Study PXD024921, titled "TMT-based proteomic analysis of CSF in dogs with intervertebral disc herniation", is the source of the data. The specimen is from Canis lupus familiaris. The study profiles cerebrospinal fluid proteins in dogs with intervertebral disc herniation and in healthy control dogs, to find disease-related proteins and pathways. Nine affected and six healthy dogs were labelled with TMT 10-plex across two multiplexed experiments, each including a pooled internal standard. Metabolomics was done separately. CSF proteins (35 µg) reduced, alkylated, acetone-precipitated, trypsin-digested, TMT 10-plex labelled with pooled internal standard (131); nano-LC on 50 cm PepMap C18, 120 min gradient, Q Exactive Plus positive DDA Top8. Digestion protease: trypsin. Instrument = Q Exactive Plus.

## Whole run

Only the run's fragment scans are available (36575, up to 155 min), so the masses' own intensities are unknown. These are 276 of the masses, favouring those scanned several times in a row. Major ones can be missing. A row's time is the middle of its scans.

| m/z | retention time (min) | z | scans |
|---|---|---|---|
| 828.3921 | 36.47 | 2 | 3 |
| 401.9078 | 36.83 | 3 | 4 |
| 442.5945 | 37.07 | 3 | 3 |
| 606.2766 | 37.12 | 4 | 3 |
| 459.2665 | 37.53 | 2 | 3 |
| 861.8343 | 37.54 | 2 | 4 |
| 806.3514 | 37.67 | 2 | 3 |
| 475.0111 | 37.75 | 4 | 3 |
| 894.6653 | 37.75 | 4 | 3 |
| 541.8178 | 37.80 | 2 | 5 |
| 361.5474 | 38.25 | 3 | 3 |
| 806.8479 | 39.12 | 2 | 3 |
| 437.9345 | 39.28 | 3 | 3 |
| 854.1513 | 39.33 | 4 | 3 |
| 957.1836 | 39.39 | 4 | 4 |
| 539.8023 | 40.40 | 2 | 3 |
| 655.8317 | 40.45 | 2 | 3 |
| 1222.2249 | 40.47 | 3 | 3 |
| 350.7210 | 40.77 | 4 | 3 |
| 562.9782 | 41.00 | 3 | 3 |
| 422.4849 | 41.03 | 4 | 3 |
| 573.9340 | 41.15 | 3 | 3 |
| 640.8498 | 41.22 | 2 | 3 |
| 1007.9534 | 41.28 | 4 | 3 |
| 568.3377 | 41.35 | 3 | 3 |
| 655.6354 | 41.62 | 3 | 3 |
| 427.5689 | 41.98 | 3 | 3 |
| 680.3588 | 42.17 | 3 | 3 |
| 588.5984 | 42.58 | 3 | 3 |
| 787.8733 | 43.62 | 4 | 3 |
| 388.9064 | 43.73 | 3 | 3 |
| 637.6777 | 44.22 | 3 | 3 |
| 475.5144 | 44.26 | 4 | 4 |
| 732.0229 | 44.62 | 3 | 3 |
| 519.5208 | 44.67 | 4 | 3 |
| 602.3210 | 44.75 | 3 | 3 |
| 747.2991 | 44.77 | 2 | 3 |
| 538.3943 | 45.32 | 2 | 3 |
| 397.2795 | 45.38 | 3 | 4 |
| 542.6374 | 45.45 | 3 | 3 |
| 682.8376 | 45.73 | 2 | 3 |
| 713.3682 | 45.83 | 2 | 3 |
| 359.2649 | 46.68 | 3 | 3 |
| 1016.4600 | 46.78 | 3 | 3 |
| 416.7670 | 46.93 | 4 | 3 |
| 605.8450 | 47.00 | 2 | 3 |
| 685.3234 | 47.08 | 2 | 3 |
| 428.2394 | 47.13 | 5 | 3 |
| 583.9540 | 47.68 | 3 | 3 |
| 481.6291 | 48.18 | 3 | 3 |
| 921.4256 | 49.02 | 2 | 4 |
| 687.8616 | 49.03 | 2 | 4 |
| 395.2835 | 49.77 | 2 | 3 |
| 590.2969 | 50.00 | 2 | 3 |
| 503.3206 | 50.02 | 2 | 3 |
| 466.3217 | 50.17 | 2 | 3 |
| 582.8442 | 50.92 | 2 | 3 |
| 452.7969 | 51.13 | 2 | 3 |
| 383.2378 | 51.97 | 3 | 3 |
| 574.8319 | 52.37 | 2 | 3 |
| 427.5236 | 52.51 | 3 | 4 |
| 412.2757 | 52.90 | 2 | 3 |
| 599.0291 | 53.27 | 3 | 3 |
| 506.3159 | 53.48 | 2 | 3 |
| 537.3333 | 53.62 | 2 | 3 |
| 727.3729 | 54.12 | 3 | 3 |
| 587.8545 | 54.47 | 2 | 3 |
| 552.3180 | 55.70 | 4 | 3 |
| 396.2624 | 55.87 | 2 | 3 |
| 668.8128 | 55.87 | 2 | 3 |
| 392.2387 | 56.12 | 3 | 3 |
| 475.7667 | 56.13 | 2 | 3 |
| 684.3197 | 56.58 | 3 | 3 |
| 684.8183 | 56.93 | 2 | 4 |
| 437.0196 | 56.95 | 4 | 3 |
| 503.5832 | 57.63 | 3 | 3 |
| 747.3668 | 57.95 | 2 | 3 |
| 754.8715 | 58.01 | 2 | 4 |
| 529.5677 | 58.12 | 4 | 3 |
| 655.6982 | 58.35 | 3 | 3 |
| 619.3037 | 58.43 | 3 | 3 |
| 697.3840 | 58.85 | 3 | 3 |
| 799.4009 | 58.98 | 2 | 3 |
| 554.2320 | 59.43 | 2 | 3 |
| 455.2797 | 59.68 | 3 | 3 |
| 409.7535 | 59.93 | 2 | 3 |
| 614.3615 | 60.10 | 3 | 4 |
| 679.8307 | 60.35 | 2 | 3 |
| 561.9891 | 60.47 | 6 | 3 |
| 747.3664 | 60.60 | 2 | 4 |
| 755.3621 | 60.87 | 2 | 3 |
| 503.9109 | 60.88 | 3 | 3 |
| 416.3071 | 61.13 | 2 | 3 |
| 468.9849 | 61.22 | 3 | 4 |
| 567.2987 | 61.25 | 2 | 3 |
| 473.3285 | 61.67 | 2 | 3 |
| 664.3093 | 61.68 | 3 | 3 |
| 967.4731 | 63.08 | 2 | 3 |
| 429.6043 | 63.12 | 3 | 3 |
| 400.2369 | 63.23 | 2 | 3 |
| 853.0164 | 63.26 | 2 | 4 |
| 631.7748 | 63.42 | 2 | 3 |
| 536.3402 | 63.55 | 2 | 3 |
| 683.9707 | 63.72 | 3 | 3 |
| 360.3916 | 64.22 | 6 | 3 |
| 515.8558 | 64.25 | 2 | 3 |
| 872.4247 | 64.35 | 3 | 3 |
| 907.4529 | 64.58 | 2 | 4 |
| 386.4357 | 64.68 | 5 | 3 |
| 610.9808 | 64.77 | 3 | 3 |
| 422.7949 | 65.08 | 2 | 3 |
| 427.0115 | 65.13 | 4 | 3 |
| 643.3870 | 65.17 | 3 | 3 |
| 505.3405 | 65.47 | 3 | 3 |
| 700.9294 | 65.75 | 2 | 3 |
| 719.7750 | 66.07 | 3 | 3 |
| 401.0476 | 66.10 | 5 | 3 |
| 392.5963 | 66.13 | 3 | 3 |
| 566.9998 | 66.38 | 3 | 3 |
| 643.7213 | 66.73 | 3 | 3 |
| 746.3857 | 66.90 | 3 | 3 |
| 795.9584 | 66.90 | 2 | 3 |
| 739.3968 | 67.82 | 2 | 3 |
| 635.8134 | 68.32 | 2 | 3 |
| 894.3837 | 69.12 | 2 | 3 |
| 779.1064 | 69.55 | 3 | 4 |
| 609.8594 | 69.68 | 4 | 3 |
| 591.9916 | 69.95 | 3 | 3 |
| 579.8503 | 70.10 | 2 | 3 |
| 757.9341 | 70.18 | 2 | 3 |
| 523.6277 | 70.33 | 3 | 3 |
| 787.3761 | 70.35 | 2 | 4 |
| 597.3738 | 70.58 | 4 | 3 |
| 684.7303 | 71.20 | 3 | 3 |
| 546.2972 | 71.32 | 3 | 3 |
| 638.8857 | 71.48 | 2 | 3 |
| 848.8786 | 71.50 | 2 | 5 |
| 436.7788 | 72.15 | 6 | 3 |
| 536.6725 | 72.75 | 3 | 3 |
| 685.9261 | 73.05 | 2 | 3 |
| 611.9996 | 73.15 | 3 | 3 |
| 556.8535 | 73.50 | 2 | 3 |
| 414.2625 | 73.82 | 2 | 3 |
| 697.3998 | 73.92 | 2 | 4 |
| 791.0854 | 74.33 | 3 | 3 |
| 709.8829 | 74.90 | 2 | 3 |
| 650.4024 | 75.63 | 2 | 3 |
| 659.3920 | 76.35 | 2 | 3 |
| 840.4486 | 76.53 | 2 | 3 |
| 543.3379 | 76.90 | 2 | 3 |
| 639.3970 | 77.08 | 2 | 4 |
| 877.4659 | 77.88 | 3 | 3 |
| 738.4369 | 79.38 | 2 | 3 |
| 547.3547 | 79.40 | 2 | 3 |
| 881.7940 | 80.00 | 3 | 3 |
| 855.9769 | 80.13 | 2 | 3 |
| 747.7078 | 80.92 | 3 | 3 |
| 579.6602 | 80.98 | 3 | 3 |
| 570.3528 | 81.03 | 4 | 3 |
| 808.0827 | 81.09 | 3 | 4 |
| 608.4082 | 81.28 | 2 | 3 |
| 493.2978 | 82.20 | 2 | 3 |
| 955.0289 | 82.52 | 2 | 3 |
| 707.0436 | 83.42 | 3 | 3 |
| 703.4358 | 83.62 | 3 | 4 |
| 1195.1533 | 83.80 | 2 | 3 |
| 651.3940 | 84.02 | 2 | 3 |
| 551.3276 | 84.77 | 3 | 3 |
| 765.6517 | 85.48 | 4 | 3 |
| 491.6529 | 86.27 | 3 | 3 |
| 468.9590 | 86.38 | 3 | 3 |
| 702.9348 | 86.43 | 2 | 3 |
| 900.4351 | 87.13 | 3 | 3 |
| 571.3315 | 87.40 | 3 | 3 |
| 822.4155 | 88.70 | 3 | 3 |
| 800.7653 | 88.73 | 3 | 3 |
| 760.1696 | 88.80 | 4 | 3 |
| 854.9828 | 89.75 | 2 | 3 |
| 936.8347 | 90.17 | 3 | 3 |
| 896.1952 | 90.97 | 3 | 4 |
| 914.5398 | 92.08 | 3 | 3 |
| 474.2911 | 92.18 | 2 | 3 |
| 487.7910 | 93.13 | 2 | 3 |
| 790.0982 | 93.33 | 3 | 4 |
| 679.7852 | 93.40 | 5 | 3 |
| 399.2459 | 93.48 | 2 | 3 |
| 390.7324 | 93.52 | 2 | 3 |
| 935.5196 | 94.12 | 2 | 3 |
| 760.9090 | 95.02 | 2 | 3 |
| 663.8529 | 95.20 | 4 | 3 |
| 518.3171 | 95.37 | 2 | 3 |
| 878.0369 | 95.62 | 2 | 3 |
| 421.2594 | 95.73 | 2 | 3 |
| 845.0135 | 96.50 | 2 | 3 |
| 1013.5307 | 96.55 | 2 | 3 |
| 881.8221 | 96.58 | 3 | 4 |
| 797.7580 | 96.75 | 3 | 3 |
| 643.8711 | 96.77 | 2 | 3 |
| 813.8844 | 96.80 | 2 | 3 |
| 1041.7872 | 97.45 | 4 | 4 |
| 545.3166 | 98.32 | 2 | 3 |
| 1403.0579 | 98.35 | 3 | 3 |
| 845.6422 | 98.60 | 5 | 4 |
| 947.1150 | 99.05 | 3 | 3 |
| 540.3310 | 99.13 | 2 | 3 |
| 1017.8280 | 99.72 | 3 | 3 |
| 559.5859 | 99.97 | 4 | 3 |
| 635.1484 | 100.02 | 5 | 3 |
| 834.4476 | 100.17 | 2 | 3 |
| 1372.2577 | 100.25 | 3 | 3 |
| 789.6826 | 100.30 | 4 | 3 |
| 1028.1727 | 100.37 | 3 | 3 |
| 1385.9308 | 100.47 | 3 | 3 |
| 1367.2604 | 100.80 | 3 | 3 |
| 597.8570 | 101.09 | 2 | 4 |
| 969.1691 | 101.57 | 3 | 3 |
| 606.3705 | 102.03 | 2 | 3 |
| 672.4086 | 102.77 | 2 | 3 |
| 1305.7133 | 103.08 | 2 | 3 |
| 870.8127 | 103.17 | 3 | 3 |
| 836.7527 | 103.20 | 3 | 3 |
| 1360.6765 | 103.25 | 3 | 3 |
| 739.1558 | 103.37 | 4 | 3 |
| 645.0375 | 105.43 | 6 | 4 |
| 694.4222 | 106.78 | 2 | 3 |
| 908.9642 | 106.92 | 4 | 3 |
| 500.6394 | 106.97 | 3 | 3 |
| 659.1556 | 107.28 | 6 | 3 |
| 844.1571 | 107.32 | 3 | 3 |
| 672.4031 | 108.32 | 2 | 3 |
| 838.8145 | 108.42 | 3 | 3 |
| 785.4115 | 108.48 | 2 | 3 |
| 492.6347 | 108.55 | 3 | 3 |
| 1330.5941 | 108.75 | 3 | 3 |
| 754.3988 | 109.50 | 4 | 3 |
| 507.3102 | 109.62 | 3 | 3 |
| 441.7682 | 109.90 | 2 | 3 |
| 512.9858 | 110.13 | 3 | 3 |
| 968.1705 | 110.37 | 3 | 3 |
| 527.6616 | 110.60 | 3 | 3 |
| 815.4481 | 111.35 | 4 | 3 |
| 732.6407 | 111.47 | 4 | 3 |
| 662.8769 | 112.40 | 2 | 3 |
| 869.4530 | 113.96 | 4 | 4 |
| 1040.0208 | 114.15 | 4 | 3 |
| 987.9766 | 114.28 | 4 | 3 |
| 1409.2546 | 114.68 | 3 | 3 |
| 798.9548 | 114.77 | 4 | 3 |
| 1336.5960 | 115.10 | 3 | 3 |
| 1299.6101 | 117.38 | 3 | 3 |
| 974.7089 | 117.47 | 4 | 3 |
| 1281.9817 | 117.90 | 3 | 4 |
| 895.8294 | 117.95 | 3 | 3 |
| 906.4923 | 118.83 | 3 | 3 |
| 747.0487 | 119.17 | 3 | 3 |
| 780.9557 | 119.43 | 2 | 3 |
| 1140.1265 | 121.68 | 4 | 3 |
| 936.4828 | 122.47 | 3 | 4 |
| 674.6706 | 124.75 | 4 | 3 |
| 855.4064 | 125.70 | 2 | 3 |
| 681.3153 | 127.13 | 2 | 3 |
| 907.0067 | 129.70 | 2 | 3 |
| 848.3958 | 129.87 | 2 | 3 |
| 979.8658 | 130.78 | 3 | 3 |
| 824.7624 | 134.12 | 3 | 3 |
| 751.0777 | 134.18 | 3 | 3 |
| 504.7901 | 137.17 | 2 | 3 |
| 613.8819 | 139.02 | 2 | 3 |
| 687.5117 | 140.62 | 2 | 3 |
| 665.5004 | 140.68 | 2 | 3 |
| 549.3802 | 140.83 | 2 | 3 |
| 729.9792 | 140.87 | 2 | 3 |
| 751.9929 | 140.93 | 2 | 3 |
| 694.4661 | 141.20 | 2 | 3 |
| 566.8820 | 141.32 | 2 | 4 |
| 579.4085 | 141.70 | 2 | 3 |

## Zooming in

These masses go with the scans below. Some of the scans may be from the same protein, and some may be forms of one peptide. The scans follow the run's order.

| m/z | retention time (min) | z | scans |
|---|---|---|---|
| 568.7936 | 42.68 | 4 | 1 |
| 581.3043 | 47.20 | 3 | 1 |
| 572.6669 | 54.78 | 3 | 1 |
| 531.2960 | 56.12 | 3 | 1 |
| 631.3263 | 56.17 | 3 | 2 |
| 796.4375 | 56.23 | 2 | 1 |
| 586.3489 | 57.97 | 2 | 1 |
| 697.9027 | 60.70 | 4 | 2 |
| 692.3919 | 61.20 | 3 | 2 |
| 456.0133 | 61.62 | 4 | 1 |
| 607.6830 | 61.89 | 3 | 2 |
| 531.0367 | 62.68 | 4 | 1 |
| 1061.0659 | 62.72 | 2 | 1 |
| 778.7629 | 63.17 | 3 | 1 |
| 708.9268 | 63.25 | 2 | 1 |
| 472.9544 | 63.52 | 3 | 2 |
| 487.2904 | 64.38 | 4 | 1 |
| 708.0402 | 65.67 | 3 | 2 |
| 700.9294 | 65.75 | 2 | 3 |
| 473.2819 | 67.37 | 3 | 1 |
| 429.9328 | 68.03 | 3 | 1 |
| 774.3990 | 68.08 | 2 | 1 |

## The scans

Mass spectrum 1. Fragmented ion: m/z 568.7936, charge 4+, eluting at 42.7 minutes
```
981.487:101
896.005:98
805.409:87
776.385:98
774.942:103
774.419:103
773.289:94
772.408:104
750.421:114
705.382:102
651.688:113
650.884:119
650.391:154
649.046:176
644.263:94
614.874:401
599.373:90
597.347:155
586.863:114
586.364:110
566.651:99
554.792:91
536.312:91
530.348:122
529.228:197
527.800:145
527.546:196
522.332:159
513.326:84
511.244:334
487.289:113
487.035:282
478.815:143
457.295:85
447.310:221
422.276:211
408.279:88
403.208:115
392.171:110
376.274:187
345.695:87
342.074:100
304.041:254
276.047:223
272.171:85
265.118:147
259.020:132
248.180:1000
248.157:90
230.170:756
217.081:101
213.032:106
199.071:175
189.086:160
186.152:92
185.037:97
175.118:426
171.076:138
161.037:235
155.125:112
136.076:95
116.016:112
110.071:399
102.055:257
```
Fragment assignments: 175.118 (y1 +R); 392.171 (y3 +GC(+57.02)); 529.228 (y4 +H); 265.118 (y4^2+); 644.263 (y5 +D); 773.289 (y6 +E); 422.276 (b4^2+); 478.815 (b5^2+ +L); 522.332 (b6^2+ +S); 586.364 (b7^2+ +Q); 614.874 (b8^2+ +G); 650.391 (b9^2+ +A); 750.421 (b11^2+ +AE); 513.326 (b6-18^2+); 102.055 (E immonium); 110.071 (H immonium); 230.170 (whole tag); 586.863 (b7^2+ isotope)
Match: (+229.16)-K(+229.16)AGQLSQGAAEEDHGC(+57.02)R - 0.99
From: C-type mannose receptor 2 (MRC2, A0A8P0NF18)

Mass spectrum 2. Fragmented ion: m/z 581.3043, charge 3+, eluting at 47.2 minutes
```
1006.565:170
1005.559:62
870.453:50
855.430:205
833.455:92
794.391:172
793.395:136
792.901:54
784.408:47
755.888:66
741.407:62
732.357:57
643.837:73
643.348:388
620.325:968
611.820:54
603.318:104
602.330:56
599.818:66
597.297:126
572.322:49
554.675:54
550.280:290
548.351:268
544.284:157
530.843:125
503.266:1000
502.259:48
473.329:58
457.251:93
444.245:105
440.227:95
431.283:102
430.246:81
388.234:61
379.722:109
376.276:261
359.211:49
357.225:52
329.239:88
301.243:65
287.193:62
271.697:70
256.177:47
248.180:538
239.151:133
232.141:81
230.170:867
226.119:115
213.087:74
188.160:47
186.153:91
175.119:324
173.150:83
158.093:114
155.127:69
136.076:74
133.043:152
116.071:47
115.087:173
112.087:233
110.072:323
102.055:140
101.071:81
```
Fragment assignments: 175.119 (y1 +R); 232.141 (y2 +G); 457.251 (y4 +PQ); 544.284 (y5 +S); 643.348 (y6 +V); 855.430 (y8 +PD); 620.325 (y11^2+ +VRE); 287.193 (b1 +(+229.16)-G); 388.234 (b2 +T); 503.266 (b3 +D); 602.330 (b4 +V); 379.722 (b5^2+ +R); 444.245 (b6^2+ +E); 550.280 (b8^2+ +PD); 599.818 (b9^2+ +V); 755.888 (b12^2+ +SPQ); 784.408 (b13^2+ +G); 158.093 (y1-17); 440.227 (y4-17); 611.820 (y11-17^2+); 741.407 (b5-17); 870.453 (b6-17); 213.087 (int(PD)); 226.119 (int(PQ)); 256.177 (int(VR)); 101.071 (Q immonium); 102.055 (E immonium); 112.087 (R-17 immonium); 230.170 (whole tag)
Match: (+229.16)-GTDVREPDVSPQGR - 0.99
From: C-type mannose receptor 2 (MRC2, A0A8P0NF18)

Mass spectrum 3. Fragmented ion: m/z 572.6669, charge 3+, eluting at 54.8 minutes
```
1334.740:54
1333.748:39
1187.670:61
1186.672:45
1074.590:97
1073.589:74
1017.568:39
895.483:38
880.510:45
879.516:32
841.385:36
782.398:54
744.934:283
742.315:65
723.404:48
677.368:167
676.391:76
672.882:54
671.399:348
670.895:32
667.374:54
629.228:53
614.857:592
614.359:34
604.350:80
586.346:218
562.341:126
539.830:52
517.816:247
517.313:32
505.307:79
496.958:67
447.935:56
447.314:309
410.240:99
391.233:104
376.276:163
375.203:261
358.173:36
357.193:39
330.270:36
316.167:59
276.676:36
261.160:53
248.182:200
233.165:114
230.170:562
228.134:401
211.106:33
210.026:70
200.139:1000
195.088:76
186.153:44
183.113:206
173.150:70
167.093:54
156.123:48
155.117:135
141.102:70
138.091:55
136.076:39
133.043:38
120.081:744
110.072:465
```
Fragment assignments: 376.276 (y1 +K(+229.16)); 447.314 (y2 +A); 562.341 (y3 +D); 677.368 (y4 +D); 517.816 (y5^2+ +K(+229.16)); 586.346 (y6^2+ +H); 614.857 (y7^2+ +G); 671.399 (y8^2+ +L); 447.935 (y8^3+); 744.934 (y9^2+ +F); 496.958 (y9^3+); 228.134 (b2 +NL); 375.203 (b3 +F); 211.106 (b2-17); 357.193 (b3-18); 358.173 (b3-17); 200.139 (a2); 167.093 (int(GH-28)); 195.088 (int(GH)); 233.165 (int(LF-28)); 261.160 (int(LF)); 667.374 (int(GHK(+229.16)D)); 110.072 (H immonium); 120.081 (F immonium); 230.170 (whole tag)
Match: NLFLGHK(+229.16)DDAK(+229.16) - 0.99
From: Haptoglobin (HP, P19006)

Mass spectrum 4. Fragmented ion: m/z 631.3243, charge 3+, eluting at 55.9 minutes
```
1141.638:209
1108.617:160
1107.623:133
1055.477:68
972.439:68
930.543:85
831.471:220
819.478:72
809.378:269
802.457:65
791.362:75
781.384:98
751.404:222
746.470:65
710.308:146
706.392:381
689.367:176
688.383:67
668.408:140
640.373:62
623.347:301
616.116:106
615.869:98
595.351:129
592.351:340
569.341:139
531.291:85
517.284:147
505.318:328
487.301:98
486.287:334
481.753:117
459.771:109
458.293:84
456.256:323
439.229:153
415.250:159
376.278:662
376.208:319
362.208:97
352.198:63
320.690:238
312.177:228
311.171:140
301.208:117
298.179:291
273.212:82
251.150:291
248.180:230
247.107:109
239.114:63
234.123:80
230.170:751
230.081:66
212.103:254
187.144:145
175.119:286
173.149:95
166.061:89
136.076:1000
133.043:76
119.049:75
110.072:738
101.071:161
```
Fragment assignments: 376.278 (y1 +K(+229.16)); 505.318 (y2 +E); 592.351 (y3 +S); 706.392 (y4 +N); 819.478 (y5 +L); 251.150 (b2 +LH); 352.198 (b3 +T); 710.308 (b7); 809.378 (b8 +V); 972.439 (b9 +Y); 688.383 (y4-18); 689.367 (y4-17); 802.457 (y5-17); 791.362 (b8-18); 1055.477 (b10-18); 781.384 (a8); 110.072 (H immonium); 136.076 (Y immonium); 230.170 (whole tag)
Match: LHTEGDGVYTLNSEK(+229.16) - 0.99
From: Haptoglobin (HP, P19006)

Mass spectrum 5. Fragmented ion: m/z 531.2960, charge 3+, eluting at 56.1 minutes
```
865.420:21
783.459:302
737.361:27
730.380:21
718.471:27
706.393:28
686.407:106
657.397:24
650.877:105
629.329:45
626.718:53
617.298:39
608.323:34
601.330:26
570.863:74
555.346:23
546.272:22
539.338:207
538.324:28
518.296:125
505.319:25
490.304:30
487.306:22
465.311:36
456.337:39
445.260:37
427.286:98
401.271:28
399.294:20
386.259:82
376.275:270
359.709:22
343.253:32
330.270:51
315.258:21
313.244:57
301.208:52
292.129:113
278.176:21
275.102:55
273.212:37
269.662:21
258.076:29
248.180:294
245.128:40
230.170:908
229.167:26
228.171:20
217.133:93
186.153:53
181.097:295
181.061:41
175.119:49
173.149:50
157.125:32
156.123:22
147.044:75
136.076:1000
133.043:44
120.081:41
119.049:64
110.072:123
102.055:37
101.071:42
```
Fragment assignments: 376.275 (y1 +K(+229.16)); 539.338 (y2 +Y); 686.407 (y3 +F); 783.459 (y4 +P); 570.863 (y5^2+ +K(+229.16)); 650.877 (y6^2+ +C(+57.02)); 292.129 (b2 +YQ); 706.393 (y7-17^2+); 275.102 (b2-17); 101.071 (Q immonium); 120.081 (F immonium); 133.043 (C(cam) immonium); 136.076 (Y immonium); 230.170 (whole tag)
Match: YQC(+57.02)K(+229.16)PFYK(+229.16) - 0.99
From: Haptoglobin (HP, P19006)

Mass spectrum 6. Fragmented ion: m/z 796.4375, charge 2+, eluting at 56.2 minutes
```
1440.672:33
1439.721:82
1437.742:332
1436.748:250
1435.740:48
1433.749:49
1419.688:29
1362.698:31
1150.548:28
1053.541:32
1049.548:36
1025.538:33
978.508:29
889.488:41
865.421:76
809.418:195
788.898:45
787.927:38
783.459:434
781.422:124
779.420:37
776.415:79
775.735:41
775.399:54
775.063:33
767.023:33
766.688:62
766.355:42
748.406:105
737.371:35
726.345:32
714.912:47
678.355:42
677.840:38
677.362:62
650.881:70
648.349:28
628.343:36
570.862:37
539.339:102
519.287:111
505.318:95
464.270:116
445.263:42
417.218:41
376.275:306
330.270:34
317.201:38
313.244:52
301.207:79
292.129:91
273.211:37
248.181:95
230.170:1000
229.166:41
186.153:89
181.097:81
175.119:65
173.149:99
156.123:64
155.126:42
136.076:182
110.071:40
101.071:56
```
The same neutral mass as scan 5, in a different charge state and at about the same time. Recurring here: that scan's b2, y1, y2, y4, y5^2+ and y6^2+.
Fragment assignments: 376.275 (y1 +K(+229.16)); 539.339 (y2 +Y); 783.459 (y4 +PF); 570.862 (y5^2+ +K(+229.16)); 650.881 (y6^2+ +C(+57.02)); 714.912 (y7^2+ +Q); 292.129 (b2 +YQ); 809.418 (b4 +C(+57.02)K(+229.16)); 1053.541 (b6 +PF); 781.422 (a4); 1025.538 (a6); 787.927 (precursor-17^2+); 101.071 (Q immonium); 136.076 (Y immonium); 230.170 (whole tag)
Match: YQC(+57.02)K(+229.16)PFYK(+229.16) - 0.99
From: Haptoglobin (HP, P19006)

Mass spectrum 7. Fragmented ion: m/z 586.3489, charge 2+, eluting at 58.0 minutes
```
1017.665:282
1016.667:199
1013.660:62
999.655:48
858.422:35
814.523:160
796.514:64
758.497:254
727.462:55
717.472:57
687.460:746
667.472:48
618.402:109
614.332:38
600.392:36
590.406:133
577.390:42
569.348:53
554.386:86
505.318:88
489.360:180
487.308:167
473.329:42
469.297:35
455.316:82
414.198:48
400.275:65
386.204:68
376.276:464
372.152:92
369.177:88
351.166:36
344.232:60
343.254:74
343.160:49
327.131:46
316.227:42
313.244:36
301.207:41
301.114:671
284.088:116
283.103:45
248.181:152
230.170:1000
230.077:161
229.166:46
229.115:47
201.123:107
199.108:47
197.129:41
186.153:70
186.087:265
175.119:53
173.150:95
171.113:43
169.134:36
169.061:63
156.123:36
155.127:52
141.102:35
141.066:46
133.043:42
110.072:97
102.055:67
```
Fragment assignments: 376.276 (y1 +K(+229.16)); 489.360 (y2 +L); 590.406 (y3 +T); 687.460 (y4 +P); 344.232 (y4^2+); 758.497 (y5 +A); 186.087 (b2 +AN); 301.114 (b3 +D); 414.198 (b4 +I); 169.061 (b2-17); 283.103 (b3-18); 284.088 (b3-17); 386.204 (a4); 343.160 (int(NDI)); 230.170 (whole tag)
Match: ANDIAPTLK(+229.16) - 0.99
From: Haptoglobin (HP, P19006)

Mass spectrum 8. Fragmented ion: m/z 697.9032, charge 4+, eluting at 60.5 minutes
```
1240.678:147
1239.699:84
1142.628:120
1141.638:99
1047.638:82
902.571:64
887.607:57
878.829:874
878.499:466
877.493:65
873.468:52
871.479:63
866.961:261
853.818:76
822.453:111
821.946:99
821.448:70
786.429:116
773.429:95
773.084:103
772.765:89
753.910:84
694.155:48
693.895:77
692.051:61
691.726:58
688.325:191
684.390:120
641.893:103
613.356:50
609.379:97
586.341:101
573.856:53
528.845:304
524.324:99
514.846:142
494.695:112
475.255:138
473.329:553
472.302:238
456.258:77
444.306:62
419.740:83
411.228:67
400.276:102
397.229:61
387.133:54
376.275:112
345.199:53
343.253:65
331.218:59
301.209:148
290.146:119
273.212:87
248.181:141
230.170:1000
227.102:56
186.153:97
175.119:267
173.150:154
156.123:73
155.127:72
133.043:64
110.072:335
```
Fragment assignments: 376.275 (y1 +K(+229.16)); 473.329 (y2 +P); 887.607 (y4 +GK(+229.16)); 444.306 (y4^2+); 1047.638 (y5 +C(+57.02)); 524.324 (y5^2+); 573.856 (y6^2+ +V); 609.379 (y7^2+ +A); 753.910 (y9^2+ +C(+57.02)E); 866.961 (y11^2+ +PE); 301.209 (b1 +(+229.16)-A); 400.276 (b2 +V); 586.341 (b4 +GE); 472.302 (b5^2+ +K(+229.16)); 528.845 (b6^2+ +L); 641.893 (b8^2+ +PE); 786.429 (b10^2+ +C(+57.02)E); 821.946 (b11^2+ +A); 871.479 (b12^2+ +V); 772.765 (b15^3+ +C(+57.02)GK(+229.16)); 273.212 (a1); 387.133 (int(PEC(+57.02))); 133.043 (C(cam) immonium); 230.170 (whole tag); 822.453 (b11^2+ isotope)
Match: (+229.16)-AVGEK(+229.16)LPEC(+57.02)EAVC(+57.02)GK(+229.16)PK(+229.16) - 0.99
From: Haptoglobin (HP, P19006)

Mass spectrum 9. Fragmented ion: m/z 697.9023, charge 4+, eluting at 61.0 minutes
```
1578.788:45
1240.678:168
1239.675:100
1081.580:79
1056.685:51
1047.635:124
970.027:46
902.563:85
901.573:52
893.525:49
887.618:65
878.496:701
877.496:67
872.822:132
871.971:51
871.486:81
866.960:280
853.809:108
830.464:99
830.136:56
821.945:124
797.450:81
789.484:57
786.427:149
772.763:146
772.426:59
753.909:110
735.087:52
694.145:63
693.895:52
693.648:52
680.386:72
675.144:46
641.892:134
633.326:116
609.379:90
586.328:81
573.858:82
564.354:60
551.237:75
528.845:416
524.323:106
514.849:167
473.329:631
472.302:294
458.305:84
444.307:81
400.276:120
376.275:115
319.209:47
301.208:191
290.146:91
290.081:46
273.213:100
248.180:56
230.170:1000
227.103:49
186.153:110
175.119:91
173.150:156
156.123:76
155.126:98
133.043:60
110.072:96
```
The same precursor as scan 8. Shared peaks include that scan's y4, y4^2+, y5, y5^2+, y6^2+, y7^2+, y9^2+ and y11^2+.
Fragment assignments: 376.275 (y1 +K(+229.16)); 473.329 (y2 +P); 887.618 (y4 +GK(+229.16)); 444.307 (y4^2+); 1047.635 (y5 +C(+57.02)); 524.323 (y5^2+); 573.858 (y6^2+ +V); 609.379 (y7^2+ +A); 753.909 (y9^2+ +C(+57.02)E); 866.960 (y11^2+ +PE); 735.087 (y13^3+ +K(+229.16)L); 830.136 (y16^3+ +VGE); 301.208 (b1 +(+229.16)-A); 400.276 (b2 +V); 472.302 (b5^2+ +GEK(+229.16)); 1056.685 (b6 +L); 528.845 (b6^2+); 641.892 (b8^2+ +PE); 786.427 (b10^2+ +C(+57.02)E); 821.945 (b11^2+ +A); 871.486 (b12^2+ +V); 772.763 (b15^3+ +C(+57.02)GK(+229.16)); 273.213 (a1); 693.648 (precursor-17^4+); 227.103 (int(PE)); 290.081 (int(EC(+57.02))); 133.043 (C(cam) immonium); 230.170 (whole tag); 693.895 (precursor-17^4+ isotope); 694.145 (precursor-17^4+ 2nd isotope); 830.464 (y16^3+ isotope)
Match: (+229.16)-AVGEK(+229.16)LPEC(+57.02)EAVC(+57.02)GK(+229.16)PK(+229.16) - 0.99
From: Haptoglobin (HP, P19006)

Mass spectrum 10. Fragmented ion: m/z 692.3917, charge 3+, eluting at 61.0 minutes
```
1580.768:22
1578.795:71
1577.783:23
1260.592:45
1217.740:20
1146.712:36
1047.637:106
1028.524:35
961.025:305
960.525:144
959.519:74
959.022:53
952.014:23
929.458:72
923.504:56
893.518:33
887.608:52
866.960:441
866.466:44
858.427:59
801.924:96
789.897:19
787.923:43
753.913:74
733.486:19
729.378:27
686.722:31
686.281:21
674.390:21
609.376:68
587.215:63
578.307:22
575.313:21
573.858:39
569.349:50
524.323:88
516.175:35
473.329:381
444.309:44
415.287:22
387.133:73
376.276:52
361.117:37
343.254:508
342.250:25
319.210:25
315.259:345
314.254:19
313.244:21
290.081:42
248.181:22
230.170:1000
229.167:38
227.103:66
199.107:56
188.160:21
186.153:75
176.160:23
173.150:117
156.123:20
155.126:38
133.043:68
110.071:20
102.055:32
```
Compared with scan 9, the neutral mass is about 713.43 Da lighter. Recurring here: scan 9's y4, y4^2+, y5, y5^2+, y6^2+, y7^2+, y9^2+ and y11^2+. Shifted by that mass: that scan's b6 to 343.254 (b1 here).
Fragment assignments: 376.276 (y1 +K(+229.16)); 473.329 (y2 +P); 887.608 (y4 +GK(+229.16)); 444.309 (y4^2+); 1047.637 (y5 +C(+57.02)); 524.323 (y5^2+); 1146.712 (y6 +V); 573.858 (y6^2+); 1217.740 (y7 +A); 609.376 (y7^2+); 753.913 (y9^2+ +C(+57.02)E); 866.960 (y11^2+ +PE); 578.307 (y11^3+); 343.254 (b1 +(+229.16)-L); 569.349 (b3 +PE); 729.378 (b4 +C(+57.02)); 858.427 (b5 +E); 929.458 (b6 +A); 1028.524 (b7 +V); 801.924 (b10^2+ +C(+57.02)GK(+229.16)); 315.259 (a1); 686.722 (precursor-17^3+); 199.107 (int(PE-28)); 227.103 (int(PE)); 290.081 (int(EC(+57.02))); 361.117 (int(C(+57.02)EA)); 387.133 (int(PEC(+57.02))); 415.287 (int(GK(+229.16))); 516.175 (int(PEC(+57.02)E)); 587.215 (int(PEC(+57.02)EA)); 674.390 (int(VC(+57.02)GK(+229.16))); 686.281 (int(PEC(+57.02)EAV)); 102.055 (E immonium); 133.043 (C(cam) immonium); 230.170 (whole tag)
Match: (+229.16)-LPEC(+57.02)EAVC(+57.02)GK(+229.16)PK(+229.16) - 0.99
From: Haptoglobin (HP, P19006)

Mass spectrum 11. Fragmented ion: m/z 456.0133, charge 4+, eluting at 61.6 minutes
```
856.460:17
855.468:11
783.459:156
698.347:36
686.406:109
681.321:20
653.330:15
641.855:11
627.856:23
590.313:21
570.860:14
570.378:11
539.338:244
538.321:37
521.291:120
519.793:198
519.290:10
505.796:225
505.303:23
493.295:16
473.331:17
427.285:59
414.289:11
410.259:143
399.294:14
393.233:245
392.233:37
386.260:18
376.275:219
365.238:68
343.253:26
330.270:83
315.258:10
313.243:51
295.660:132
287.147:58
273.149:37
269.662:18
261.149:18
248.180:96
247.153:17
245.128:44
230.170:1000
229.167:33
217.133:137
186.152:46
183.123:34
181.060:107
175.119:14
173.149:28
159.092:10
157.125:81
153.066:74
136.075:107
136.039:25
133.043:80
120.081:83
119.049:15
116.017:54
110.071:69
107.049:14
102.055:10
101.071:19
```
Relative to scan 5, this peptide measures about 229.16 Da heavier. The peaks in common include that scan's y1, y2, y3, y4 and y5^2+. Moved by the same mass: that scan's b2 to 521.291.
Fragment assignments: 376.275 (y1 +K(+229.16)); 539.338 (y2 +Y); 686.406 (y3 +F); 783.459 (y4 +P); 392.233 (y4^2+); 570.860 (y5^2+ +K(+229.16)); 393.233 (b1 +(+229.16)-Y); 521.291 (b2 +Q); 681.321 (b3 +C(+57.02)); 519.793 (b4^2+ +K(+229.16)); 641.855 (b6^2+ +PF); 365.238 (a1); 493.295 (a2); 653.330 (a3); 101.071 (Q immonium); 120.081 (F immonium); 133.043 (C(cam) immonium); 136.075 (Y immonium); 230.170 (whole tag)
Match: (+229.16)-YQC(+57.02)K(+229.16)PFYK(+229.16) - 0.99
From: Haptoglobin (HP, P19006)

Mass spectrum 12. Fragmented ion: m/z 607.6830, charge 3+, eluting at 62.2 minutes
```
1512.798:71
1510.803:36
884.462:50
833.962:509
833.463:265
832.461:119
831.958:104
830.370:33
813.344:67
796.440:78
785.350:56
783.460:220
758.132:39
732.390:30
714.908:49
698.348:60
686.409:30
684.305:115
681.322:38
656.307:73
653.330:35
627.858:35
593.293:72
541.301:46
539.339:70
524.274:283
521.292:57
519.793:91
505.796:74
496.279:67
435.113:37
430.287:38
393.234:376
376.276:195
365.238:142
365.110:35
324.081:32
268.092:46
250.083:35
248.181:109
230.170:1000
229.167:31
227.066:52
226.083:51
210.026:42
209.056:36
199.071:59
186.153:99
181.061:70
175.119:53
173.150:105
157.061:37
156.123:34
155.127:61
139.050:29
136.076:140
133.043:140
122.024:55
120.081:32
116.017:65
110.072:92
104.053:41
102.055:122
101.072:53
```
Same neutral mass as scan 11, at another charge. Shared peaks include scan 11's b1, b2, b3, b4^2+, y1, y2, y3 and y4.
Fragment assignments: 376.276 (y1 +K(+229.16)); 539.339 (y2 +Y); 686.409 (y3 +F); 783.460 (y4 +P); 714.908 (y7^2+ +QC(+57.02)K(+229.16)); 393.234 (b1 +(+229.16)-Y); 521.292 (b2 +Q); 681.322 (b3 +C(+57.02)); 519.793 (b4^2+ +K(+229.16)); 365.238 (a1); 653.330 (a3); 101.072 (Q immonium); 120.081 (F immonium); 133.043 (C(cam) immonium); 136.076 (Y immonium); 230.170 (whole tag)
Match: (+229.16)-YQC(+57.02)K(+229.16)PFYK(+229.16) - 0.99
From: Haptoglobin (HP, P19006)

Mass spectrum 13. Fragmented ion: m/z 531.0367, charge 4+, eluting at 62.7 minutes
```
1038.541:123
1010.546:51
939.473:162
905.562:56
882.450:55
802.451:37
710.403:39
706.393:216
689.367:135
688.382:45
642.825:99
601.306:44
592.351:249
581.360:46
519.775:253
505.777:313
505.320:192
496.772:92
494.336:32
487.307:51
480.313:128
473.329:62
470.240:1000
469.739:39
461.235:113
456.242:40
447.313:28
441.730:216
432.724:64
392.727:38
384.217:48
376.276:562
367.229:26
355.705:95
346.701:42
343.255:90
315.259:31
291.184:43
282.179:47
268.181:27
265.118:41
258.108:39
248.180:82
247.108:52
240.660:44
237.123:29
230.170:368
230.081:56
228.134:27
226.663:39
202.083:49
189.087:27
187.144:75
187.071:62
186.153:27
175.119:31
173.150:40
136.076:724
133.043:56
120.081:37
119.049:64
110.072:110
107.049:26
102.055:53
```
Compared with scan 4, this peptide measures about 229.17 Da heavier. Recurring here: that scan's y1, y2, y3 and y4. Moved by the same mass: that scan's b2 to 480.313, b3 to 581.360, b7 to 939.473, b8 to 1038.541.
Fragment assignments: 376.276 (y1 +K(+229.16)); 505.320 (y2 +E); 592.351 (y3 +S); 706.393 (y4 +N); 343.255 (b1 +(+229.16)-L); 480.313 (b2 +H); 240.660 (b2^2+); 581.360 (b3 +T); 291.184 (b3^2+); 710.403 (b4 +E); 355.705 (b4^2+); 384.217 (b5^2+ +G); 882.450 (b6 +D); 441.730 (b6^2+); 939.473 (b7 +G); 470.240 (b7^2+); 1038.541 (b8 +V); 519.775 (b8^2+); 601.306 (b9^2+ +Y); 487.307 (y2-18); 688.382 (y4-18); 689.367 (y4-17); 802.451 (y5-17); 282.179 (b3-18^2+); 346.701 (b4-18^2+); 432.724 (b6-18^2+); 461.235 (b7-18^2+); 642.825 (b10-18^2+); 315.259 (a1); 1010.546 (a8); 187.071 (int(EG)); 202.083 (int(NS)); 228.134 (int(LN)); 237.123 (int(YT-28)); 247.108 (int(YT-18)); 265.118 (int(YT)); 102.055 (E immonium); 110.072 (H immonium); 136.076 (Y immonium); 230.170 (whole tag)
Match: (+229.16)-LHTEGDGVYTLNSEK(+229.16) - 0.99
From: Haptoglobin (HP, P19006)

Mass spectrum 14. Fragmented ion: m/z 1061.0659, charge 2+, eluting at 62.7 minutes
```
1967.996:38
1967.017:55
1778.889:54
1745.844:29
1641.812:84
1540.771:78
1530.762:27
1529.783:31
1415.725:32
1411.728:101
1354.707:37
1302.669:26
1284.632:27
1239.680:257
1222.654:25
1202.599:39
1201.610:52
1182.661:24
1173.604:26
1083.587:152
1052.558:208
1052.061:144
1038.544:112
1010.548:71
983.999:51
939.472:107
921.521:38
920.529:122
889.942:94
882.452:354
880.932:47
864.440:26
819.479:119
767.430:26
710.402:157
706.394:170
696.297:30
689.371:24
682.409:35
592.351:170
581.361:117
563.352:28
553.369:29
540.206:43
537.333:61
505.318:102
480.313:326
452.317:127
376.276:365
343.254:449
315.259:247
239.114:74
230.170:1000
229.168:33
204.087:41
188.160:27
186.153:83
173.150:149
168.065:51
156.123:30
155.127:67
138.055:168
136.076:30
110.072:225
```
The same neutral mass as scan 13, in a different charge state and at about the same time. The peaks in common include that scan's b4, b6, b7, b8, y1, y2, y3 and y4.
Fragment assignments: 376.276 (y1 +K(+229.16)); 505.318 (y2 +E); 592.351 (y3 +S); 706.394 (y4 +N); 819.479 (y5 +L); 920.529 (y6 +T); 1083.587 (y7 +Y); 1182.661 (y8 +V); 1239.680 (y9 +G); 1354.707 (y10 +D); 1411.728 (y11 +G); 1540.771 (y12 +E); 1641.812 (y13 +T); 1778.889 (y14 +H); 889.942 (y14^2+); 343.254 (b1 +(+229.16)-L); 480.313 (b2 +H); 581.361 (b3 +T); 710.402 (b4 +E); 767.430 (b5 +G); 882.452 (b6 +D); 939.472 (b7 +G); 1038.544 (b8 +V); 1201.610 (b9 +Y); 1415.725 (b11 +TL); 1529.783 (b12 +N); 1745.844 (b14 +SE); 689.371 (y4-17); 1222.654 (y9-17); 880.932 (y14-18^2+); 563.352 (b3-18); 864.440 (b6-18); 1284.632 (b10-18); 315.259 (a1); 452.317 (a2); 553.369 (a3); 682.409 (a4); 1010.548 (a8); 1173.604 (a9); 1052.061 (precursor-18^2+); 1052.558 (precursor-17^2+); 239.114 (int(HT)); 110.072 (H immonium); 136.076 (Y immonium); 230.170 (whole tag)
Match: (+229.16)-LHTEGDGVYTLNSEK(+229.16) - 0.99
From: Haptoglobin (HP, P19006)

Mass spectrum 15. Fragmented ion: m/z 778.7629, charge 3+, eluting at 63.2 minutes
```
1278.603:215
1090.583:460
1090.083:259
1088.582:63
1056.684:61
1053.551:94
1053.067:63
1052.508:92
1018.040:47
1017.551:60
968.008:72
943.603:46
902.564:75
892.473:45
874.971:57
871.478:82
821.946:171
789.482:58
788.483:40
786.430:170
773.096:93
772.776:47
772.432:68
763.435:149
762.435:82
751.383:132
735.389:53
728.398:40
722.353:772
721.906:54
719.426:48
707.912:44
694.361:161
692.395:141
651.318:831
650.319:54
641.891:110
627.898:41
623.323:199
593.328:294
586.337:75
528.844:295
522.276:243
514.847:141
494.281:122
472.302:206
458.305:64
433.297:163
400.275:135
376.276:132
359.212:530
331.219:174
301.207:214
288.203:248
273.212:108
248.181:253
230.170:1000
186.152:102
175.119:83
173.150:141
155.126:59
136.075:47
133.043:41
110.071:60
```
Compared with scan 9, the neutral mass is about 454.31 Da lighter. Recurring here: that scan's b5^2+, b6, b6^2+, b8^2+, b10^2+, b11^2+, b12^2+ and y1. Moved by the same mass: scan 9's y4 to 433.297 (y2 here), y5 to 593.328 (y3 here).
Fragment assignments: 376.276 (y1 +K(+229.16)); 433.297 (y2 +G); 593.328 (y3 +C(+57.02)); 692.395 (y4 +V); 763.435 (y5 +A); 892.473 (y6 +E); 1052.508 (y7 +C(+57.02)); 1278.603 (y9 +PE); 874.971 (y11^2+ +K(+229.16)L); 968.008 (y13^2+ +GE); 1017.551 (y14^2+ +V); 301.207 (b1 +(+229.16)-A); 400.275 (b2 +V); 586.337 (b4 +GE); 943.603 (b5 +K(+229.16)); 472.302 (b5^2+); 1056.684 (b6 +L); 528.844 (b6^2+); 641.891 (b8^2+ +PE); 721.906 (b9^2+ +C(+57.02)); 786.430 (b10^2+ +E); 821.946 (b11^2+ +A); 871.478 (b12^2+ +V); 273.212 (a1); 133.043 (C(cam) immonium); 230.170 (whole tag)
Match: (+229.16)-AVGEK(+229.16)LPEC(+57.02)EAVC(+57.02)GK(+229.16) - 0.99
From: Haptoglobin (HP, P19006)

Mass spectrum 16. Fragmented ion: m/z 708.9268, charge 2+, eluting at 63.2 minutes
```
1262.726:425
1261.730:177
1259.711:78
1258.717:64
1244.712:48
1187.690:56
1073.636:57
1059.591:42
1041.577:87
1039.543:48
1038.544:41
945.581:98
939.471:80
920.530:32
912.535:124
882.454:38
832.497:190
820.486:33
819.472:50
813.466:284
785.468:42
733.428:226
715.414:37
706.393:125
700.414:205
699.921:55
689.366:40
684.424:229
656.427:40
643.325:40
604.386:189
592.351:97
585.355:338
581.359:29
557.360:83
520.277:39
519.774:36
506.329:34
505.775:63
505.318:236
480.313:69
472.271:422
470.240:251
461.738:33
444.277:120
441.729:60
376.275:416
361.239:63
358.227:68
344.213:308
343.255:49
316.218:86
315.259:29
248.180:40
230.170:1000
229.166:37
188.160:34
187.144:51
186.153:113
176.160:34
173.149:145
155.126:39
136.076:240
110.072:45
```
Fragment assignments: 376.275 (y1 +K(+229.16)); 505.318 (y2 +E); 604.386 (y3 +V); 733.428 (y4 +E); 832.497 (y5 +V); 945.581 (y6 +L); 1073.636 (y7 +Q); 344.213 (b1 +(+229.16)-N); 472.271 (b2 +Q); 585.355 (b3 +L); 684.424 (b4 +V); 813.466 (b5 +E); 912.535 (b6 +V); 1041.577 (b7 +E); 715.414 (y4-18); 316.218 (a1); 444.277 (a2); 557.360 (a3); 656.427 (a4); 785.468 (a5); 699.921 (precursor-18^2+); 700.414 (precursor-17^2+); 230.170 (whole tag)
Match: (+229.16)-NQLVEVEK(+229.16) - 0.99
From: Haptoglobin (HP, P19006)
Likely also present: (+229.16)-LHTEGDGVYTLNSEK(+229.16) (3+), giving 480.313 (b2); 581.359 (b3); 592.351 (y3); 706.393 (y4); 819.472 (y5); 882.454 (b6); 920.530 (y6); 939.471 (b7); 1038.544 (b8)

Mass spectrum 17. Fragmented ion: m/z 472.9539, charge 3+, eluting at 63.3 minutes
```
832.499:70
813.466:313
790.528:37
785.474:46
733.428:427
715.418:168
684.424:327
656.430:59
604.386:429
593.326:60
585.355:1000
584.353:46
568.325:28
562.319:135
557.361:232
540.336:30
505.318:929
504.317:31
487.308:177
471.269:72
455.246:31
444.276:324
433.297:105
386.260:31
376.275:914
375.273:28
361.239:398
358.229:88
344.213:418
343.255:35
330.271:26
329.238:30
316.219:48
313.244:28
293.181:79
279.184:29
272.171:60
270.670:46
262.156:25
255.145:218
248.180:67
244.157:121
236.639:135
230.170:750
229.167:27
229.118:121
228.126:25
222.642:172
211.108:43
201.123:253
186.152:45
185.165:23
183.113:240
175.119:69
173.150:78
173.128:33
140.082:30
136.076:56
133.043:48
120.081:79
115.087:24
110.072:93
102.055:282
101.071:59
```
The same neutral mass as scan 16, in a different charge state and at about the same time. The peaks in common include scan 16's b3, b4, b5, y1, y2, y3, y4 and y5.
Fragment assignments: 376.275 (y1 +K(+229.16)); 505.318 (y2 +E); 604.386 (y3 +V); 733.428 (y4 +E); 832.499 (y5 +V); 344.213 (b1 +(+229.16)-N); 585.355 (b3 +QL); 684.424 (b4 +V); 813.466 (b5 +E); 487.308 (y2-18); 244.157 (y2-18^2+); 715.418 (y4-18); 455.246 (b2-17); 568.325 (b3-17); 316.219 (a1); 444.276 (a2); 557.361 (a3); 656.430 (a4); 785.474 (a5); 201.123 (int(VE-28)); 211.108 (int(VE-18)); 229.118 (int(VE)); 101.071 (Q immonium); 102.055 (E immonium); 230.170 (whole tag)
Match: (+229.16)-NQLVEVEK(+229.16) - 0.99
From: Haptoglobin (HP, P19006)

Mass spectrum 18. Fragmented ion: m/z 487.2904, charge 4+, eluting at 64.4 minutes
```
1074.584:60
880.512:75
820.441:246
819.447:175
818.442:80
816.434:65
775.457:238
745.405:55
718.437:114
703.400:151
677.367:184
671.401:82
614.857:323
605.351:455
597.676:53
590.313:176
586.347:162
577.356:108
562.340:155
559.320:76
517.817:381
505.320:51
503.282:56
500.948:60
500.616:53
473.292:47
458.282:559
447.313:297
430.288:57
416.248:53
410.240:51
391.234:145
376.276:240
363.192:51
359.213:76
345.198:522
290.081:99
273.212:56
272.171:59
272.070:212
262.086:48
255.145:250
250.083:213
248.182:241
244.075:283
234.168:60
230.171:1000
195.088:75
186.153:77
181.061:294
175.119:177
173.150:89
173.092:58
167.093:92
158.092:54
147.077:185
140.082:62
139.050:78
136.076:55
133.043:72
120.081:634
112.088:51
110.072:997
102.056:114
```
Compared with scan 3, this peptide measures about 230.15 Da heavier. The peaks in common include that scan's y1, y2, y3, y4, y5^2+, y6^2+, y7^2+ and y8^2+. Shifted by that mass: scan 3's b2 to 458.282, b3 to 605.351.
Fragment assignments: 376.276 (y1 +K(+229.16)); 447.313 (y2 +A); 562.340 (y3 +D); 677.367 (y4 +D); 517.817 (y5^2+ +K(+229.16)); 586.347 (y6^2+ +H); 391.234 (y6^3+); 614.857 (y7^2+ +G); 410.240 (y7^3+); 671.401 (y8^2+ +L); 345.198 (b1 +(+229.16)-N(+0.98)); 458.282 (b2 +L); 605.351 (b3 +F); 718.437 (b4 +L); 775.457 (b5 +G); 500.616 (b9^3+); 430.288 (a2); 577.356 (a3); 167.093 (int(GH-28)); 195.088 (int(GH)); 473.292 (int(K(+229.16)D)); 110.072 (H immonium); 120.081 (F immonium); 230.171 (whole tag); 500.948 (b9^3+ isotope)
Match: (+229.16)-N(+0.98)LFLGHK(+229.16)DDAK(+229.16) - 0.99
From: Haptoglobin (HP, P19006)

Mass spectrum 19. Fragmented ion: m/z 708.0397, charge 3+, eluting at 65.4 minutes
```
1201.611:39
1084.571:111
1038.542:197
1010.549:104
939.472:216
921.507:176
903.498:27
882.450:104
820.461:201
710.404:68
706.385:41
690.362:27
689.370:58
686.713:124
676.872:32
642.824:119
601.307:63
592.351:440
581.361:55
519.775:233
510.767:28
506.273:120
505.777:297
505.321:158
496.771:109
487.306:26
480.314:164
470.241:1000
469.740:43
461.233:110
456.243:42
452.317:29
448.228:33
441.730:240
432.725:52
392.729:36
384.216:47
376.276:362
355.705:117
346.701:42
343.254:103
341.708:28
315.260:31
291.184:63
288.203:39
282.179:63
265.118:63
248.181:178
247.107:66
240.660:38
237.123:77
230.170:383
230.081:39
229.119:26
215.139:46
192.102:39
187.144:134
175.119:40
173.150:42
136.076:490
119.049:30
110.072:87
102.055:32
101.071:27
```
Against scan 13, the neutral mass is about 0.98 Da heavier. Recurring here: that scan's b7, b7^2+, b8, b8^2+, b9^2+, y1, y2 and y3.
Fragment assignments: 376.276 (y1 +K(+229.16)); 505.321 (y2 +E); 592.351 (y3 +S); 820.461 (y5 +LN(+0.98)); 921.507 (y6 +T); 1084.571 (y7 +Y); 343.254 (b1 +(+229.16)-L); 480.314 (b2 +H); 240.660 (b2^2+); 581.361 (b3 +T); 291.184 (b3^2+); 710.404 (b4 +E); 355.705 (b4^2+); 384.216 (b5^2+ +G); 882.450 (b6 +D); 441.730 (b6^2+); 939.472 (b7 +G); 470.241 (b7^2+); 1038.542 (b8 +V); 519.775 (b8^2+); 1201.611 (b9 +Y); 601.307 (b9^2+); 487.306 (y2-18); 689.370 (y4-18); 903.498 (y6-18); 282.179 (b3-18^2+); 346.701 (b4-18^2+); 432.725 (b6-18^2+); 461.233 (b7-18^2+); 510.767 (b8-18^2+); 642.824 (b10-18^2+); 315.260 (a1); 452.317 (a2); 1010.549 (a8); 187.144 (int(TL-28)); 215.139 (int(TL)); 229.119 (int(LN(+0.98))); 237.123 (int(YT-28)); 247.107 (int(YT-18)); 265.118 (int(YT)); 102.055 (E immonium); 110.072 (H immonium); 136.076 (Y immonium); 230.170 (whole tag)
Match: (+229.16)-LHTEGDGVYTLN(+0.98)SEK(+229.16) - 0.90
From: Haptoglobin (HP, P19006)

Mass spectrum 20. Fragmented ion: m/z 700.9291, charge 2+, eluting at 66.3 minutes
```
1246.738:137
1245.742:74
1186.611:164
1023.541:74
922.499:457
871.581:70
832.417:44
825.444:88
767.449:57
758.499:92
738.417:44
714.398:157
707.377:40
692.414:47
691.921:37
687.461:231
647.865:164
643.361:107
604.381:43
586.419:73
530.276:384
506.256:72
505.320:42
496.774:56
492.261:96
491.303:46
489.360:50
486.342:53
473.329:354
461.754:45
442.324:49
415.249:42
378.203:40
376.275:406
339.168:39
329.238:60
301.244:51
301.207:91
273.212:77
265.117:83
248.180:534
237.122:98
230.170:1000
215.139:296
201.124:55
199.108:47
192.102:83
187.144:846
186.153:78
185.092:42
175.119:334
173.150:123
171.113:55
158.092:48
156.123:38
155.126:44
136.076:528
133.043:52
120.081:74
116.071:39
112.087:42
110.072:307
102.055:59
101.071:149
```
Against scan 7, the neutral mass is about 229.16 Da heavier. Recurring here: scan 7's y1, y2, y4 and y5. Shifted by that mass: that scan's b2 to 415.249, b3 to 530.276, b4 to 643.361.
Fragment assignments: 376.275 (y1 +K(+229.16)); 489.360 (y2 +L); 687.461 (y4 +PT); 758.499 (y5 +A); 871.581 (y6 +I); 301.207 (b1 +(+229.16)-A); 415.249 (b2 +N); 530.276 (b3 +D); 643.361 (b4 +I); 714.398 (b5 +A); 273.212 (a1); 691.921 (precursor-18^2+); 692.414 (precursor-17^2+); 230.170 (whole tag)
Match: (+229.16)-ANDIAPTLK(+229.16) - 0.99
From: Haptoglobin (HP, P19006)

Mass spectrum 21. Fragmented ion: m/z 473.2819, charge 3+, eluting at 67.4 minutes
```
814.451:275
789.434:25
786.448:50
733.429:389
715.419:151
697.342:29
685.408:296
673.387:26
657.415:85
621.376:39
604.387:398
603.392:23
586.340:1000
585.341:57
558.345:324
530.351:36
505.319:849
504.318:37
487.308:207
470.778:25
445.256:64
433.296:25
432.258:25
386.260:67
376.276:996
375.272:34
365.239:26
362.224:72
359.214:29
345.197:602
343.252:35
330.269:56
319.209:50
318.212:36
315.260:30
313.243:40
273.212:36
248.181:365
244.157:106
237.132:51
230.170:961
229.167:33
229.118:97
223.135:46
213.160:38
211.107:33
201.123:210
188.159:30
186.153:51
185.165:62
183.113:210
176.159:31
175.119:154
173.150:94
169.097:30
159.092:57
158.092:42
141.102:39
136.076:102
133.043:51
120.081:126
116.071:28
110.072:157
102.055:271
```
Compared with scan 17, the neutral mass is about 0.98 Da heavier. Shared peaks include scan 17's y1, y2, y3 and y4. Shifted by that mass: that scan's b1 to 345.197, b3 to 586.340, b4 to 685.408, b5 to 814.451.
Fragment assignments: 376.276 (y1 +K(+229.16)); 505.319 (y2 +E); 604.387 (y3 +V); 733.429 (y4 +E); 345.197 (b1 +(+229.16)-N(+0.98)); 586.340 (b3 +QL); 685.408 (b4 +V); 814.451 (b5 +E); 487.308 (y2-18); 244.157 (y2-18^2+); 715.419 (y4-18); 445.256 (a2); 558.345 (a3); 657.415 (a4); 185.165 (int(LV-28)); 201.123 (int(VE-28)); 211.107 (int(VE-18)); 213.160 (int(LV)); 229.118 (int(VE)); 102.055 (E immonium); 230.170 (whole tag)
Match: (+229.16)-N(+0.98)QLVEVEK(+229.16) - 0.99
From: Haptoglobin (HP, P19006)

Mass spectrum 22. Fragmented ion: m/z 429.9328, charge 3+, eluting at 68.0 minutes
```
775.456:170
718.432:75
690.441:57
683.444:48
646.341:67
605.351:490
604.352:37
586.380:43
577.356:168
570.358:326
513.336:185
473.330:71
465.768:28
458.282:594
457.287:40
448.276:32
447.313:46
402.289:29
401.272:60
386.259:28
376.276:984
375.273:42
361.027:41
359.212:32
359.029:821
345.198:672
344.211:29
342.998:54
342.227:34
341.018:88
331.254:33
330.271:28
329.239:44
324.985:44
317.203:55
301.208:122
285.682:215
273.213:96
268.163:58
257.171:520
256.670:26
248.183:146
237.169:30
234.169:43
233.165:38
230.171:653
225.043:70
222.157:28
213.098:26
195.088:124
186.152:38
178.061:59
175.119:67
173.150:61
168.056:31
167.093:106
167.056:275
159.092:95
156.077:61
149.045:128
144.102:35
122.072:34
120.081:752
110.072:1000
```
Compared with scan 18, the neutral mass is about 658.36 Da lighter. Recurring here: that scan's b1, b2, b3, b4, b5 and y1. Shifted by that mass, divided by the ion's charge: that scan's y6^2+ to 257.171 (y2^2+ here), y7^2+ to 285.682 (y3^2+ here), y8^2+ to 342.227 (y4^2+ here).
Fragment assignments: 376.276 (y1 +K(+229.16)); 513.336 (y2 +H); 257.171 (y2^2+); 570.358 (y3 +G); 285.682 (y3^2+); 683.444 (y4 +L); 342.227 (y4^2+); 345.198 (b1 +(+229.16)-N(+0.98)); 458.282 (b2 +L); 605.351 (b3 +F); 718.432 (b4 +L); 775.456 (b5 +G); 317.203 (a1); 577.356 (a3); 690.441 (a4); 167.093 (int(GH-28)); 195.088 (int(GH)); 110.072 (H immonium); 120.081 (F immonium); 230.171 (whole tag)
Match: (+229.16)-N(+0.98)LFLGHK(+229.16) - 0.99
From: Haptoglobin (HP, P19006)

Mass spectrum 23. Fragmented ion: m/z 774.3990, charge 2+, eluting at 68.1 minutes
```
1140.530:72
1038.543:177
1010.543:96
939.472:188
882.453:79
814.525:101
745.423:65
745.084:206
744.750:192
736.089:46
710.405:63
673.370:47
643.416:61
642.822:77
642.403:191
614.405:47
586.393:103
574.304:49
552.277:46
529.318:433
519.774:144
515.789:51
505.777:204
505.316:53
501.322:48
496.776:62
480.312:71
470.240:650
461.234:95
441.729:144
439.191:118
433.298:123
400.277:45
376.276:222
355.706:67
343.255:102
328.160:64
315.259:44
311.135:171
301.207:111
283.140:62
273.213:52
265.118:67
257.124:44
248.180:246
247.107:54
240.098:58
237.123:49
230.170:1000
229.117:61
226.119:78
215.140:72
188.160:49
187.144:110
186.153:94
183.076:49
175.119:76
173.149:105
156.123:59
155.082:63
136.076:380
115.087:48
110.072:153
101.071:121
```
Against scan 14, the neutral mass is about 573.33 Da lighter. Recurring here: that scan's b1, b2, b4, b6, b7 and b8.
Fragment assignments: 343.255 (b1 +(+229.16)-L); 480.312 (b2 +H); 710.405 (b4 +TE); 882.453 (b6 +GD); 441.729 (b6^2+); 939.472 (b7 +G); 470.240 (b7^2+); 1038.543 (b8 +V); 519.774 (b8^2+); 229.117 (y2-17); 461.234 (b7-18^2+); 642.822 (b10-18^2+); 315.259 (a1); 1010.543 (a8); 110.072 (H immonium); 136.076 (Y immonium); 230.170 (whole tag)
Match: (+229.16)-LHTEGDGVYTLN - 0.98
From: Haptoglobin (HP, P19006)

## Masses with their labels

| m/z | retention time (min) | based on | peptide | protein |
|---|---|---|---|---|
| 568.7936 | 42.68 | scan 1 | (+229.16)-K(+229.16)AGQLSQGAAEEDHGC(+57.02)R | MRC2 |
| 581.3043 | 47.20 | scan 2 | (+229.16)-GTDVREPDVSPQGR | MRC2 |
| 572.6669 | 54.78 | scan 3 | NLFLGHK(+229.16)DDAK(+229.16) | HP |
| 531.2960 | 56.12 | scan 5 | YQC(+57.02)K(+229.16)PFYK(+229.16) | HP |
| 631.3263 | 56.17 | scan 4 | LHTEGDGVYTLNSEK(+229.16) | HP |
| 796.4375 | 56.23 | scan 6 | YQC(+57.02)K(+229.16)PFYK(+229.16) | HP |
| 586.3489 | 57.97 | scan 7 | ANDIAPTLK(+229.16) | HP |
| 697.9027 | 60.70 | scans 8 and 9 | (+229.16)-AVGEK(+229.16)LPEC(+57.02)EAVC(+57.02)GK(+229.16)PK(+229.16) | HP |
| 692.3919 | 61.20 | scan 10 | (+229.16)-LPEC(+57.02)EAVC(+57.02)GK(+229.16)PK(+229.16) | HP |
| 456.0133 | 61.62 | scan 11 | (+229.16)-YQC(+57.02)K(+229.16)PFYK(+229.16) | HP |
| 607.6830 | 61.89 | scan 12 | (+229.16)-YQC(+57.02)K(+229.16)PFYK(+229.16) | HP |
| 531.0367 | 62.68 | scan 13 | (+229.16)-LHTEGDGVYTLNSEK(+229.16) | HP |
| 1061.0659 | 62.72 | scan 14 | (+229.16)-LHTEGDGVYTLNSEK(+229.16) | HP |
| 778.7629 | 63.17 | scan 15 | (+229.16)-AVGEK(+229.16)LPEC(+57.02)EAVC(+57.02)GK(+229.16) | HP |
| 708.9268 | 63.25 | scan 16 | (+229.16)-NQLVEVEK(+229.16) | HP |
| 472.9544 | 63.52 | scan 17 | (+229.16)-NQLVEVEK(+229.16) | HP |
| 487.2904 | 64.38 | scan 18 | (+229.16)-N(+0.98)LFLGHK(+229.16)DDAK(+229.16) | HP |
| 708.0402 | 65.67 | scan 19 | (+229.16)-LHTEGDGVYTLN(+0.98)SEK(+229.16) | HP |
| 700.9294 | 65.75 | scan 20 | (+229.16)-ANDIAPTLK(+229.16) | HP |
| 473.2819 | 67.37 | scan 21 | (+229.16)-N(+0.98)QLVEVEK(+229.16) | HP |
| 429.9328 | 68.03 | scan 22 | (+229.16)-N(+0.98)LFLGHK(+229.16) | HP |
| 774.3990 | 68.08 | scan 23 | (+229.16)-LHTEGDGVYTLN | HP |

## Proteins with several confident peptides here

- Scans 1 and 2: 2 peptides of C-type mannose receptor 2 (MRC2, A0A8P0NF18). These scans cover residues 509-525 and 816-829 of its 1482 residues.
- Scans 3, 4, 5, 6, 7, 8, 9, 10, 11, 12, 13, 14, 15, 16, 17, 18, 19, 20, 21, 22 and 23: 10 peptides of Haptoglobin (HP, P19006). These scans cover residues 32-54, 60-76, 126-145 and 151-158 of its 329 residues.